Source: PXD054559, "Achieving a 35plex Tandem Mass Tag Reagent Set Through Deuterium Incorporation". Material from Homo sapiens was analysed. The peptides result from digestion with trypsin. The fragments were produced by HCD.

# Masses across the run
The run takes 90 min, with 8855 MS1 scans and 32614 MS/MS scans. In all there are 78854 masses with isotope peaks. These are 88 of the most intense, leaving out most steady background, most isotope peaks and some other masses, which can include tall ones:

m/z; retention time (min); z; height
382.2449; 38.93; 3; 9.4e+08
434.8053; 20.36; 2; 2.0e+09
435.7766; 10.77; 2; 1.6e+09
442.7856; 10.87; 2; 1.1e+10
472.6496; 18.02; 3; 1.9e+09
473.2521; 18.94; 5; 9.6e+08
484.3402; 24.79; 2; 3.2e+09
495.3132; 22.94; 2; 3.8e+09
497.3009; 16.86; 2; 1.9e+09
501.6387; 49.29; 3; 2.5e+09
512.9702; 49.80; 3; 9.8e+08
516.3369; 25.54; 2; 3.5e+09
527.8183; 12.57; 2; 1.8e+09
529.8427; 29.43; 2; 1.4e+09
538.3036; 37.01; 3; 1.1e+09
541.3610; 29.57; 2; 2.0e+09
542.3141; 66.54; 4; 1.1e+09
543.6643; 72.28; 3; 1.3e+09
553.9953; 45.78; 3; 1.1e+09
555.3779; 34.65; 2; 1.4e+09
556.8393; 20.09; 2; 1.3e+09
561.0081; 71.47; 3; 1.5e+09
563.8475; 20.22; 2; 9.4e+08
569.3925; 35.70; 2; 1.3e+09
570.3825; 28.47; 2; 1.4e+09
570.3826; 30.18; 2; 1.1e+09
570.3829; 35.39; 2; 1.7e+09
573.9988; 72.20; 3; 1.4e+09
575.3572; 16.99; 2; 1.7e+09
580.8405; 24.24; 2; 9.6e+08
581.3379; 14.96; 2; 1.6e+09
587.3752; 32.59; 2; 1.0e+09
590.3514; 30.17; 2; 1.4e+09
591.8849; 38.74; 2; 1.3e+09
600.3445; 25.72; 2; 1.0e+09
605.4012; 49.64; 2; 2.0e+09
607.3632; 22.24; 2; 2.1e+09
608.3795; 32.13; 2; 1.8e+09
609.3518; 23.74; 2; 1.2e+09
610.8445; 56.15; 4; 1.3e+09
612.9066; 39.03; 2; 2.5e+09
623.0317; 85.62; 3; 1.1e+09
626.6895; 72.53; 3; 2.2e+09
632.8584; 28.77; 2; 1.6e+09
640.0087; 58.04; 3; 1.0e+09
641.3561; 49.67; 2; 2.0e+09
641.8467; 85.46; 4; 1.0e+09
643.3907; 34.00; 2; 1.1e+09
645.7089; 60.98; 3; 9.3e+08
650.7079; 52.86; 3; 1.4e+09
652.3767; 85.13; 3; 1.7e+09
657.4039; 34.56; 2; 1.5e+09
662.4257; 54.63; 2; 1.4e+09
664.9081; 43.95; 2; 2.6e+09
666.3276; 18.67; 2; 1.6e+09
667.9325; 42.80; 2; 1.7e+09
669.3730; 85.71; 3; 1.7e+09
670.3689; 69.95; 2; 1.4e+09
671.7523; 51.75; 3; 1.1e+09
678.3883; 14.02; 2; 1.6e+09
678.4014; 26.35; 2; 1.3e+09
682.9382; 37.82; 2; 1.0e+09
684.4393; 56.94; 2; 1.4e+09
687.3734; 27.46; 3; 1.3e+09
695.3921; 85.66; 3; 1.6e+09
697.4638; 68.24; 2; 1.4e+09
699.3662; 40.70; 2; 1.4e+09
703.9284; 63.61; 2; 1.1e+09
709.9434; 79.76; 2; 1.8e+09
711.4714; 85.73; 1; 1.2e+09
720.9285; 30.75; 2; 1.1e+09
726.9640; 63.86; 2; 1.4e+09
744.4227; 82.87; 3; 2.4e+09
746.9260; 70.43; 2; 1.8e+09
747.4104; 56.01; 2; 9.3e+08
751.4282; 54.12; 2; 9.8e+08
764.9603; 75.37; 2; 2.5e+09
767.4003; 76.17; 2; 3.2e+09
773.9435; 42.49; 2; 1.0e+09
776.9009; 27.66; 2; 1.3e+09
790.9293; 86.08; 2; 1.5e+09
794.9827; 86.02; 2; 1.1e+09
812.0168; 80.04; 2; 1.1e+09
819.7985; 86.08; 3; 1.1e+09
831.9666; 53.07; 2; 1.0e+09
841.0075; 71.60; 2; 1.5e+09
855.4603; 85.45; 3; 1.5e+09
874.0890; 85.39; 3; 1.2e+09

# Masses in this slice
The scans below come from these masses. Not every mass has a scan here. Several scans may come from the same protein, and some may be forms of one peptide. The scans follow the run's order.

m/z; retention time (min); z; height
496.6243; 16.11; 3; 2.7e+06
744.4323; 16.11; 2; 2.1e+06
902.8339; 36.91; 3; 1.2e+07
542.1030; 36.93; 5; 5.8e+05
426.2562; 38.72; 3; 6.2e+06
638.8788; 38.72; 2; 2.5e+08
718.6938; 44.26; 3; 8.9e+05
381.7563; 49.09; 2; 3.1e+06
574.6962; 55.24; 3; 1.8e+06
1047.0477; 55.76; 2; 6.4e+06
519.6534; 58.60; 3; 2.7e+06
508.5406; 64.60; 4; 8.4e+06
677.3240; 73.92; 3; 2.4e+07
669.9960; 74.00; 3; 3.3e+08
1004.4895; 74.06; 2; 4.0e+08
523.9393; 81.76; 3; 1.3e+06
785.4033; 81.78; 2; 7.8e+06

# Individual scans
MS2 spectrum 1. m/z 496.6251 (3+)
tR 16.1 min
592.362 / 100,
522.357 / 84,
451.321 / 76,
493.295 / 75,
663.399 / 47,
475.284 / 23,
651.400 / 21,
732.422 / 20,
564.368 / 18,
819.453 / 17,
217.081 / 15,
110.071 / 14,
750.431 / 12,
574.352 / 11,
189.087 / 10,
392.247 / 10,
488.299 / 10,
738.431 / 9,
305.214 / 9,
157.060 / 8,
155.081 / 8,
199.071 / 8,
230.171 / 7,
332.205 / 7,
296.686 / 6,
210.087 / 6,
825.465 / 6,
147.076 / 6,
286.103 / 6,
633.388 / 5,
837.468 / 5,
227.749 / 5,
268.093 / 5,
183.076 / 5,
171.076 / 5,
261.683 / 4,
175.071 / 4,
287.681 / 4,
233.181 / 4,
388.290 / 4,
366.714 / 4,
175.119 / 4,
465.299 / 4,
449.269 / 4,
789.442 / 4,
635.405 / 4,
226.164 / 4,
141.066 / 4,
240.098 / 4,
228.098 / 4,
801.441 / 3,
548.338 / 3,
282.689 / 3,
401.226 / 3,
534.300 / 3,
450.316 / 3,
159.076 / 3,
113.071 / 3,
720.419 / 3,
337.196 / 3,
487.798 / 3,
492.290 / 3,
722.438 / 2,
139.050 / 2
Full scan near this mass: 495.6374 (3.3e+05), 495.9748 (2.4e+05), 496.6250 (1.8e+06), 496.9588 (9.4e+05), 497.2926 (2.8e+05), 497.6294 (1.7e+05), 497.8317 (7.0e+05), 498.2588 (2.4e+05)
Peptide call: [+304.2071]-STVASSEAK[+304.2071], high, 99%
Explained peaks: 451.321 is y1+; 226.164 is y1++; 522.357 is y2+; 261.683 is y2++; 651.400 is y3+; 738.431 is y4+; 825.465 is y5+; 392.247 is b1+; 493.295 is b2+; 592.362 is b3+; 663.399 is b4+; 750.431 is b5+; 837.468 is b6+; 633.388 is y3-H2O+; 720.419 is y4-H2O+; 475.284 is b2-H2O+; 574.352 is b3-H2O+; 732.422 is b5-H2O+; 819.453 is b6-H2O+; 465.299 is a2+; 564.368 is a3+; 635.405 is a4+; 722.438 is a5+; 141.066 is int. AS-H2O; 147.076 is int. SS-CO; 157.060 is int. SS-H2O; 159.076 is int. AS; 175.071 is int. SS; 189.087 is int. SE-CO; 199.071 is int. SE-H2O; 217.081 is int. SE; 305.214 is tag ion

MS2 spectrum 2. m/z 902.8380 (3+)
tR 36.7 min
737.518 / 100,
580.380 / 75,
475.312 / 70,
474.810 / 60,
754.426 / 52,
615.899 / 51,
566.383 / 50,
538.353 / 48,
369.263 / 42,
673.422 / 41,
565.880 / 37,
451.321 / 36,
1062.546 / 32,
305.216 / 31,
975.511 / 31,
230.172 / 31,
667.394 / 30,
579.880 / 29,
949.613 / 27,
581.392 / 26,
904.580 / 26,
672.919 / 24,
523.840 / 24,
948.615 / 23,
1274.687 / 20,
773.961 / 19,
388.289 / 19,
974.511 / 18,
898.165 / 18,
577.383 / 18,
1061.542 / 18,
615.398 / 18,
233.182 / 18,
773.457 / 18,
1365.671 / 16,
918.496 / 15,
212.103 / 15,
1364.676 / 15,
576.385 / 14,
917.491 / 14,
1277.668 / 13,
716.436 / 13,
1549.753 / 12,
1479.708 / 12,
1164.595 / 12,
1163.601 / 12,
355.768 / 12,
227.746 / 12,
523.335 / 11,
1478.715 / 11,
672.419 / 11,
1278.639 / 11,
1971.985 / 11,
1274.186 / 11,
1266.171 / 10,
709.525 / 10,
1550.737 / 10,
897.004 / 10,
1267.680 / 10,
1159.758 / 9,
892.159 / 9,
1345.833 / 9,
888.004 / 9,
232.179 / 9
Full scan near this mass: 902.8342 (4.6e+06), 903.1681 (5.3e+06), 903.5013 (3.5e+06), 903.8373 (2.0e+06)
Peptide call: [+304.2071]-K[+304.2071]PNPLANSNTSGYSESK[+304.2071], high, 99%
Explained peaks: 451.321 is y1+; 538.353 is y2+; 667.394 is y3+; 754.426 is y4+; 917.491 is y5+; 974.511 is y6+; 1061.542 is y7+; 737.518 is b1+; 369.263 is b1++; 948.615 is b3+; 474.810 is b3++; 523.335 is b4++; 579.880 is b5++; 615.398 is b6++; 672.419 is b7++; 709.525 is a1+; 305.216 is tag ion; 475.312 is b3++ isotope; 918.496 is y5+ isotope; 949.613 is b3+ isotope

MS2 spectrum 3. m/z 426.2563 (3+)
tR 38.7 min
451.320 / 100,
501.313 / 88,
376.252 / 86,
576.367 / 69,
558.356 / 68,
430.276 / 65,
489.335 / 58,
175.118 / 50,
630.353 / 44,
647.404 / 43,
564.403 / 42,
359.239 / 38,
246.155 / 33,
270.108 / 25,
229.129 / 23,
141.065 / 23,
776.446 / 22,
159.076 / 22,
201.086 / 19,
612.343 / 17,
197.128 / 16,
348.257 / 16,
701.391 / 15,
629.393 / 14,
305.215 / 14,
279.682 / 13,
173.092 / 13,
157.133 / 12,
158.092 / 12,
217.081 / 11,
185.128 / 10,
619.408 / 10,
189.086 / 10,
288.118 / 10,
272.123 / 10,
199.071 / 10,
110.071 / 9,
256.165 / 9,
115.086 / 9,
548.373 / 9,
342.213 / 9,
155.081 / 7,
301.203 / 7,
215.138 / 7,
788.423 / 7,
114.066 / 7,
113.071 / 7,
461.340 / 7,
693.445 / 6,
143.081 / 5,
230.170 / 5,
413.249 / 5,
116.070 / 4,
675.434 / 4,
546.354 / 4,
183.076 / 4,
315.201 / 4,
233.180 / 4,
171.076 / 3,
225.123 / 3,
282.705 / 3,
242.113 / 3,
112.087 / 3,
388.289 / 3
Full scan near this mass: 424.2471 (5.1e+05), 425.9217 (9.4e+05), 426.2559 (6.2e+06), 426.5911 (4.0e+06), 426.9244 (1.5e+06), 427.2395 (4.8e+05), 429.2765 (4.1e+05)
Peptide call: [+304.2071]-ALSAEAALAR, high, 99%
Explained peaks: 175.118 is y1+; 246.155 is y2+; 359.239 is y3+; 430.276 is y4+; 501.313 is y5+; 630.353 is y6+; 701.391 is y7+; 788.423 is y8+; 376.252 is b1+; 489.335 is b2+; 576.367 is b3+; 647.404 is b4+; 776.446 is b5+; 158.092 is y1-NH3+; 229.129 is y2-NH3+; 342.213 is y3-NH3+; 413.249 is y4-NH3+; 612.343 is y6-H2O+; 558.356 is b3-H2O+; 629.393 is b4-H2O+; 348.257 is a1+; 461.340 is a2+; 548.373 is a3+; 619.408 is a4+; 115.086 is int. AA-CO; 141.065 is int. SA-H2O; 143.081 is int. AA; 157.133 is int. AL-CO; 159.076 is int. SA; 173.092 is int. AE-CO; 183.076 is int. AE-H2O; 185.128 is int. AL; 201.086 is int. AE; 256.165 is int. AAL; 270.108 is int. SAE-H2O; 272.123 is int. AEA; 288.118 is int. SAE; 112.087 is Imm-R-NH3; 305.215 is tag ion

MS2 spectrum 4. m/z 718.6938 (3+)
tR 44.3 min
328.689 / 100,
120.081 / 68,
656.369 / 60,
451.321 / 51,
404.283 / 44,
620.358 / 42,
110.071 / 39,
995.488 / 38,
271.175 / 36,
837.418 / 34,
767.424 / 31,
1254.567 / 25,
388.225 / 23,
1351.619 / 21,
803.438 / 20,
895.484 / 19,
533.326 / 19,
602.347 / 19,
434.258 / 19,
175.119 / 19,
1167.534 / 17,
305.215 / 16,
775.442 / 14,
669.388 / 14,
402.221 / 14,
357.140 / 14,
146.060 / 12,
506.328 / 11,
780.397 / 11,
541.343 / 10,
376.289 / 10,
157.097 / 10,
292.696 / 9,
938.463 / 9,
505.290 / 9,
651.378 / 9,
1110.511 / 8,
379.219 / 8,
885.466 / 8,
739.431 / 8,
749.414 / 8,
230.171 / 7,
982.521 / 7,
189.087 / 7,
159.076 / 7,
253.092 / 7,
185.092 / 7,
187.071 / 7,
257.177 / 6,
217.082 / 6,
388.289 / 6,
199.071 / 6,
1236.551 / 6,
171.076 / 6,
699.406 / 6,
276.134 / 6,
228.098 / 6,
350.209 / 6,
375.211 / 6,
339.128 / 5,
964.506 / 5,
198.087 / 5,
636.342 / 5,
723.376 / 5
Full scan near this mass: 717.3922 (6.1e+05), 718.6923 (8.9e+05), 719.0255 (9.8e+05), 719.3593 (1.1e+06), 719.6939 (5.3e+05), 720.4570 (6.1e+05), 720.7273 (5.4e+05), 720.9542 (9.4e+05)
Peptide call: [+304.2071]-VHDFPSGN[+0.9840]GTGGSFSLNR, fairly high, 90%
Explained peaks: 175.119 is y1+; 636.342 is y5+; 723.376 is y6+; 780.397 is y7+; 837.418 is y8+; 938.463 is y9+; 995.488 is y10+; 1110.511 is y11+; 1167.534 is y12+; 1254.567 is y13+; 1351.619 is y14+; 404.283 is b1+; 541.343 is b2+; 271.175 is b2++; 656.369 is b3+; 328.689 is b3++; 803.438 is b4+; 402.221 is b4++; 1236.551 is y13-H2O+; 376.289 is a1+; 775.442 is a4+; 157.097 is int. PS-CO; 159.076 is int. GT; 185.092 is int. PS; 253.092 is int. HD; 357.140 is int. PSGN[+0.9840]; 110.071 is Imm-H; 120.081 is Imm-F; 305.215 is tag ion

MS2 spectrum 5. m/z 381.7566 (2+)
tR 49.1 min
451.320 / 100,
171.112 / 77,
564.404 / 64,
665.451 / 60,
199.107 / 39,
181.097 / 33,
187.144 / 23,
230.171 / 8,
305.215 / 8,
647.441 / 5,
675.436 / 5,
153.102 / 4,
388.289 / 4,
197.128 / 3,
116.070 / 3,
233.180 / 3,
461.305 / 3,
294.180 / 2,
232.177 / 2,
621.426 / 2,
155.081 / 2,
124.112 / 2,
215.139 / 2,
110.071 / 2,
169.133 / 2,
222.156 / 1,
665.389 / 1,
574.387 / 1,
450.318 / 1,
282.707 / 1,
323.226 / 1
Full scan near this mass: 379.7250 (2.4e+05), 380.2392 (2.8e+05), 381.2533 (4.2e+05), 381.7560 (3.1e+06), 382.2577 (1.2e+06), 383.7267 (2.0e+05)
Peptide call: unidentified

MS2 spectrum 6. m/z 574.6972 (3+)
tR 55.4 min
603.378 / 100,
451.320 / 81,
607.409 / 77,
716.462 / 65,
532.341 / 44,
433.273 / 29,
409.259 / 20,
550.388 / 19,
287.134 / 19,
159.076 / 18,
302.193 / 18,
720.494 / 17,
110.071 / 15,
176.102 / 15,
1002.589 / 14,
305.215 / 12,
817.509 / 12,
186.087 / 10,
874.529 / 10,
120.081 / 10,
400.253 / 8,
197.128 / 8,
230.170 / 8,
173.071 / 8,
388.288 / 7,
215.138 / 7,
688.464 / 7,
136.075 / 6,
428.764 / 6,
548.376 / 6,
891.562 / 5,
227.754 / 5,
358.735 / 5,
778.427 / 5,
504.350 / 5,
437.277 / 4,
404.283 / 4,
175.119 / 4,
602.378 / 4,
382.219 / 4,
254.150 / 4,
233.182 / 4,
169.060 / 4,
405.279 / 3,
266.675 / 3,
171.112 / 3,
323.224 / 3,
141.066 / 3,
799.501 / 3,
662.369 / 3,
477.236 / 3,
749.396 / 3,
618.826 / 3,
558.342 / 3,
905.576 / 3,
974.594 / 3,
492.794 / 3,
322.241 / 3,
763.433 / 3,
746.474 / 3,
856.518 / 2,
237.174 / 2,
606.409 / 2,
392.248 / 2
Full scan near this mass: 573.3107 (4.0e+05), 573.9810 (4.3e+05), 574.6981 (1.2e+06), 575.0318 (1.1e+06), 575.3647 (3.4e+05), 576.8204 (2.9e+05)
Peptide call: [+304.2071]-QVAITGQLGVK[+304.2071], high, 99%
Explained peaks: 451.320 is y1+; 550.388 is y2+; 607.409 is y3+; 720.494 is y4+; 905.576 is y6+; 433.273 is b1+; 532.341 is b2+; 603.378 is b3+; 716.462 is b4+; 817.509 is b5+; 874.529 is b6+; 1002.589 is b7+; 799.501 is b5-H2O+; 856.518 is b6-H2O+; 405.279 is a1+; 504.350 is a2+; 688.464 is a4+; 974.594 is a7+; 141.066 is int. TG-H2O; 159.076 is int. TG; 171.112 is int. VA; 186.087 is int. GQ; 197.128 is int. IT-H2O; 215.138 is int. IT; 287.134 is int. TGQ; 305.215 is tag ion

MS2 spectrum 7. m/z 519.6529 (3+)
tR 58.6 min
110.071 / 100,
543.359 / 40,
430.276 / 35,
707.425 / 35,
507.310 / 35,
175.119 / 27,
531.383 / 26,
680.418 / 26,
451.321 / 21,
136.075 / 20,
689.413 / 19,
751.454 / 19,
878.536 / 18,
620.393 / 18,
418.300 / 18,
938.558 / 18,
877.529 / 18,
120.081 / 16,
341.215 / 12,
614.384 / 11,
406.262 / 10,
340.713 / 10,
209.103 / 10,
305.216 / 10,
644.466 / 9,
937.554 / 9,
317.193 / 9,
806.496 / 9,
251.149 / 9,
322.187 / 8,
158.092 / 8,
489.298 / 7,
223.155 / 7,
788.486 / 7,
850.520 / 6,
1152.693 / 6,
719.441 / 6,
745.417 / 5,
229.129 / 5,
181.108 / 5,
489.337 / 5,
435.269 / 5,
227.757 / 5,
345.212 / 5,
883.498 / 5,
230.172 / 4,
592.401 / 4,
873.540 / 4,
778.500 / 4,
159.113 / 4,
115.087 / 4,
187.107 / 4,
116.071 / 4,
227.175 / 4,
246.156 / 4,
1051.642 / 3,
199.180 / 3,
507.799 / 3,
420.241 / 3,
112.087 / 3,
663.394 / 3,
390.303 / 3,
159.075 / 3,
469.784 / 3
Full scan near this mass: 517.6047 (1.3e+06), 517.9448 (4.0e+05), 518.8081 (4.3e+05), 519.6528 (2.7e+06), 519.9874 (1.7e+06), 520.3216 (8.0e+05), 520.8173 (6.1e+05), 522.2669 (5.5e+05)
Peptide call: [+304.2071]-TTISVAHLLAAR, high, 99%
Explained peaks: 175.119 is y1+; 246.156 is y2+; 317.193 is y3+; 430.276 is y4+; 543.359 is y5+; 680.418 is y6+; 340.713 is y6++; 751.454 is y7+; 850.520 is y8+; 937.554 is y9+; 406.262 is b1+; 507.310 is b2+; 620.393 is b3+; 707.425 is b4+; 806.496 is b5+; 877.529 is b6+; 507.799 is b7++; 158.092 is y1-NH3+; 229.129 is y2-NH3+; 663.394 is y6-NH3+; 489.298 is b2-H2O+; 689.413 is b4-H2O+; 788.486 is b5-H2O+; 592.401 is a3+; 778.500 is a5+; 159.113 is int. SV-CO; 181.108 is int. AH-CO; 187.107 is int. SV; 199.180 is int. LL-CO; 209.103 is int. AH; 223.155 is int. HL-CO; 227.175 is int. LL; 251.149 is int. HL; 322.187 is int. AHL; 435.269 is int. AHLL; 110.071 is Imm-H; 112.087 is Imm-R-NH3; 305.216 is tag ion; 878.536 is b6+ isotope

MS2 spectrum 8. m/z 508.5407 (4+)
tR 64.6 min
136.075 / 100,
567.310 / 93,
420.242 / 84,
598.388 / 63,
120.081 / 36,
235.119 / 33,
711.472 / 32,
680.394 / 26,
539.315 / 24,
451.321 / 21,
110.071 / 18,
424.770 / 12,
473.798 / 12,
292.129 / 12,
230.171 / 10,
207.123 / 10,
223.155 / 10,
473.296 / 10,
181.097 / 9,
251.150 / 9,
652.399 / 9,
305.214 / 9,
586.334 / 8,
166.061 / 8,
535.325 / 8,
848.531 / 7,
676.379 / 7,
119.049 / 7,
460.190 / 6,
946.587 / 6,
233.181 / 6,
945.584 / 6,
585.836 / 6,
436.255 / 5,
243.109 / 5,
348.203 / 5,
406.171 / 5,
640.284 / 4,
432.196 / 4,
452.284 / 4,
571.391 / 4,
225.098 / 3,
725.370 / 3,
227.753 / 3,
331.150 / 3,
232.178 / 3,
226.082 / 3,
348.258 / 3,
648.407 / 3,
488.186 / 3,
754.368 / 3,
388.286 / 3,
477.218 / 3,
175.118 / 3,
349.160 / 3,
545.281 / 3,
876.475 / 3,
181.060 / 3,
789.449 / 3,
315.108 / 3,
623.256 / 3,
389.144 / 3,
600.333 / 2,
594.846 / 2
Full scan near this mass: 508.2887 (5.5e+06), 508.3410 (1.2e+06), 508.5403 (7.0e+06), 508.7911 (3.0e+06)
Peptide call: [+304.2071]-DFIYQNPHIFK[+304.2071] via the M+1 peak, high, 98%
Explained peaks: 451.321 is y1+; 598.388 is y2+; 711.472 is y3+; 848.531 is y4+; 424.770 is y4++; 945.584 is y5+; 473.296 is y5++; 420.242 is b1+; 567.310 is b2+; 680.394 is b3+; 585.836 is y7-NH3++; 539.315 is a2+; 652.399 is a3+; 207.123 is int. PH-CO; 223.155 is int. HI-CO; 235.119 is int. PH; 243.109 is int. QN; 251.150 is int. HI; 292.129 is int. YQ; 348.203 is int. PHI; 349.160 is int. NPH; 406.171 is int. YQN; 477.218 is int. QNPH; 110.071 is Imm-H; 120.081 is Imm-F; 136.075 is Imm-Y; 305.214 is tag ion; 473.798 is y5++ isotope; 586.334 is y7-NH3++ isotope; 946.587 is y5+ isotope

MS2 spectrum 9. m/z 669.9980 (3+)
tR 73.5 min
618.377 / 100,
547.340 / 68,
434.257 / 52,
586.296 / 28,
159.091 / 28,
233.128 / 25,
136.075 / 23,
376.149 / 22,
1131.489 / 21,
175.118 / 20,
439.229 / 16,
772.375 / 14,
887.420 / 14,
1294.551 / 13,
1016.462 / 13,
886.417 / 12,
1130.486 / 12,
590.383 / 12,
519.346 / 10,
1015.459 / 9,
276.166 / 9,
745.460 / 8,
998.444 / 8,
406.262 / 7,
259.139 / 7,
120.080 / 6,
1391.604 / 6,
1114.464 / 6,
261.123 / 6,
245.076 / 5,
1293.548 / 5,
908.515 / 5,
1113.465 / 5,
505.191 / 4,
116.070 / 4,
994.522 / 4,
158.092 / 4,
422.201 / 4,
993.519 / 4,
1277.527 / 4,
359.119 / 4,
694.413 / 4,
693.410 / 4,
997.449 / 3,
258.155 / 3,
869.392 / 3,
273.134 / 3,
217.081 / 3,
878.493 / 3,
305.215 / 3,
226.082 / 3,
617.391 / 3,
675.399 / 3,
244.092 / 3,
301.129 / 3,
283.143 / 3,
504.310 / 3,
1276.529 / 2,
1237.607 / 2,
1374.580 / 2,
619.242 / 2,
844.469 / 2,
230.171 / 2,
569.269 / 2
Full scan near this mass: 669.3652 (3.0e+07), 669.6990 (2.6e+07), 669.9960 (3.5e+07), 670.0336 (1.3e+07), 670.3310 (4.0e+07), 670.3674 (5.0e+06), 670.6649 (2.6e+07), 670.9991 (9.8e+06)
Peptide call: [+304.2071]-ELAPYDENWFYTR, high, 99%
Explained peaks: 175.118 is y1+; 276.166 is y2+; 439.229 is y3+; 586.296 is y4+; 772.375 is y5+; 886.417 is y6+; 1015.459 is y7+; 1130.486 is y8+; 1293.548 is y9+; 434.257 is b1+; 547.340 is b2+; 618.377 is b3+; 878.493 is b5+; 993.519 is b6+; 158.092 is y1-NH3+; 258.155 is y2-H2O+; 259.139 is y2-NH3+; 422.201 is y3-NH3+; 569.269 is y4-NH3+; 869.392 is y6-NH3+; 997.449 is y7-H2O+; 1113.465 is y8-NH3+; 1276.529 is y9-NH3+; 406.262 is a1+; 519.346 is a2+; 590.383 is a3+; 217.081 is int. DE-CO; 226.082 is int. EN-H2O; 233.128 is int. PY-CO; 244.092 is int. EN; 245.076 is int. DE; 261.123 is int. PY; 273.134 is int. NW-CO; 301.129 is int. NW; 359.119 is int. DEN; 376.149 is int. PYD; 505.191 is int. PYDE; 120.080 is Imm-F; 136.075 is Imm-Y; 159.091 is Imm-W; 305.215 is tag ion; 994.522 is b6+ isotope; 1114.464 is y8-NH3+ isotope

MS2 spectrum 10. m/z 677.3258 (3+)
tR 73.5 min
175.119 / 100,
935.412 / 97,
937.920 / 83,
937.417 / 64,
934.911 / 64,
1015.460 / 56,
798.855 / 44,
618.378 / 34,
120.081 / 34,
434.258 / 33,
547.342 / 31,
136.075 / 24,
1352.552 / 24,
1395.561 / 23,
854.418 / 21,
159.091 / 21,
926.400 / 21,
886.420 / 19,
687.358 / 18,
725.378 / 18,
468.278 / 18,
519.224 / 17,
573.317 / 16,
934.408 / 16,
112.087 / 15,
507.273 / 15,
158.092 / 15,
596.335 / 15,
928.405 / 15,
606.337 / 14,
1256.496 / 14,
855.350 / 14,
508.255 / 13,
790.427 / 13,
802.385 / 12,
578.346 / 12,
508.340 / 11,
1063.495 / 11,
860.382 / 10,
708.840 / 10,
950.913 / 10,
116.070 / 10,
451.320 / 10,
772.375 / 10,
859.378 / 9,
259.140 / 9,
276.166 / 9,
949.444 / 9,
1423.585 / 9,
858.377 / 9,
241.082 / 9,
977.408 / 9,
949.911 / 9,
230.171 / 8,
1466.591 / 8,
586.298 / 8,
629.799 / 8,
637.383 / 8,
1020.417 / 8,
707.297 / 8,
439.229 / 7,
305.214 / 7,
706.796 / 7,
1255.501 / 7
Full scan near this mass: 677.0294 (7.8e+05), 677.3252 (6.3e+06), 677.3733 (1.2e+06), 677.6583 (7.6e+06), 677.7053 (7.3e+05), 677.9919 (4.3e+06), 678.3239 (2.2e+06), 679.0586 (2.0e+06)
Compared with scan 9, this peptide measures about 21.98 Da heavier. Shared peaks include that scan's b3+, y1+, y2+, y3+, y4+, y5+, y6+ and y7+.
Peptide call: [+304.2071]-ELAPYDENWFYTR with a sodium ion in place of a proton (+21.982 Da) (unlocalised), fairly high, 90%
Explained peaks: 175.119 is y1+; 276.166 is y2+; 439.229 is y3+; 586.298 is y4+; 772.375 is y5+; 886.420 is y6+; 1015.460 is y7+; 706.796 is y10++; 798.855 is y12++; 434.258 is b1+; 547.342 is b2+; 618.378 is b3+; 158.092 is y1-NH3+; 259.140 is y2-NH3+; 1395.561 is y10-NH3+; 1466.591 is y11-NH3+; 112.087 is Imm-R-NH3; 120.081 is Imm-F; 136.075 is Imm-Y; 159.091 is Imm-W; 305.214 is tag ion; 707.297 is y10++ isotope

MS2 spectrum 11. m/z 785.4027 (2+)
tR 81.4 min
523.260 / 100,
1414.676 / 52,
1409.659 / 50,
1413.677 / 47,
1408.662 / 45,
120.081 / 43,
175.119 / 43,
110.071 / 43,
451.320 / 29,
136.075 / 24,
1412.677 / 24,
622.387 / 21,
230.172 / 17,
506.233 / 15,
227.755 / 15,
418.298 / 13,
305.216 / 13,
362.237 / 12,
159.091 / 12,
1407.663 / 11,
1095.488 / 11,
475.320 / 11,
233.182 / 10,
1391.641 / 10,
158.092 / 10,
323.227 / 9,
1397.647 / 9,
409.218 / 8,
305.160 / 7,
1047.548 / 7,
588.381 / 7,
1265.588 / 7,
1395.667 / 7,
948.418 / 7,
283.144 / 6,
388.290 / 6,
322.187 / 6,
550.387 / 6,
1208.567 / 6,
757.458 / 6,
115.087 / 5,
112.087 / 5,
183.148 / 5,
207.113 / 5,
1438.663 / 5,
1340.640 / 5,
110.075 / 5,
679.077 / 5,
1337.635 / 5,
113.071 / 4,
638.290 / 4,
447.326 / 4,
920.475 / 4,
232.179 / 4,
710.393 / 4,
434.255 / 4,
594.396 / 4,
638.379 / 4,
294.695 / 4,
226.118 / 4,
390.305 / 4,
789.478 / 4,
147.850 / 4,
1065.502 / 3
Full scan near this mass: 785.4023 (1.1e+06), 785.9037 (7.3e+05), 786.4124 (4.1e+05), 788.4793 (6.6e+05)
Peptide call: [+304.2071]-GLFYFDNSFR, high, 99%
Explained peaks: 175.119 is y1+; 322.187 is y2+; 409.218 is y3+; 523.260 is y4+; 638.290 is y5+; 948.418 is y7+; 1095.488 is y8+; 1208.567 is y9+; 362.237 is b1+; 475.320 is b2+; 622.387 is b3+; 1047.548 is b6+; 158.092 is y1-NH3+; 305.160 is y2-NH3+; 506.233 is y4-NH3+; 447.326 is a2+; 594.396 is a3+; 112.087 is Imm-R-NH3; 120.081 is Imm-F; 136.075 is Imm-Y; 305.216 is tag ion

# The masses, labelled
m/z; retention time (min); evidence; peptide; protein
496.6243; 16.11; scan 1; [+304.2071]-STVASSEAK[+304.2071]; NFRKB
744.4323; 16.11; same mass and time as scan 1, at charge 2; [+304.2071]-STVASSEAK[+304.2071]; NFRKB
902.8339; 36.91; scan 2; [+304.2071]-K[+304.2071]PNPLANSNTSGYSESK[+304.2071]; TRIP12
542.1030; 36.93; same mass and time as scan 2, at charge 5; [+304.2071]-K[+304.2071]PNPLANSNTSGYSESK[+304.2071]; TRIP12
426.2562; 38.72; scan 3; [+304.2071]-ALSAEAALAR; PRMT3
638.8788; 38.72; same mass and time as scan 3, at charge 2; [+304.2071]-ALSAEAALAR; PRMT3
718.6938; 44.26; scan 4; [+304.2071]-VHDFPSGN[+0.9840]GTGGSFSLNR; TRIP12
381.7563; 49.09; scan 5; not assigned; -
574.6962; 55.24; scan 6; [+304.2071]-QVAITGQLGVK[+304.2071]; NFRKB
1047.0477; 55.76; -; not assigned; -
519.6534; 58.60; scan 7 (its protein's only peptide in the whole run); [+304.2071]-TTISVAHLLAAR; FAM98A (rests on one peptide)
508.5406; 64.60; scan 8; [+304.2071]-DFIYQNPHIFK[+304.2071] via the M+1 peak; PRMT3
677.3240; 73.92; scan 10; [+304.2071]-ELAPYDENWFYTR + a sodium ion in place of a proton (+21.982 Da) (site open); RPS19
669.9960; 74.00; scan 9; [+304.2071]-ELAPYDENWFYTR; RPS19
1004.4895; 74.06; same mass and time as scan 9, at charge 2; [+304.2071]-ELAPYDENWFYTR; RPS19
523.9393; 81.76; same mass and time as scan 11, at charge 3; [+304.2071]-GLFYFDNSFR; SNRNP200
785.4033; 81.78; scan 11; [+304.2071]-GLFYFDNSFR; SNRNP200

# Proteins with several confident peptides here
- Scans 1 and 6: 2 peptides of Nuclear factor related to kappa-B-binding protein (NFRKB, Q6P4R8). These scans cover residues 921-931 and 1075-1083 of its 1299 residues.
- Scans 2 and 4: 2 peptides of E3 ubiquitin-protein ligase TRIP12 (TRIP12, Q14669). These scans cover residues 799-815 and 1236-1253 of its 1992 residues.
- Scans 3 and 8: 2 peptides of Protein arginine N-methyltransferase 3 (PRMT3, O60678). These scans cover residues 169-178 and 245-255 of its 531 residues.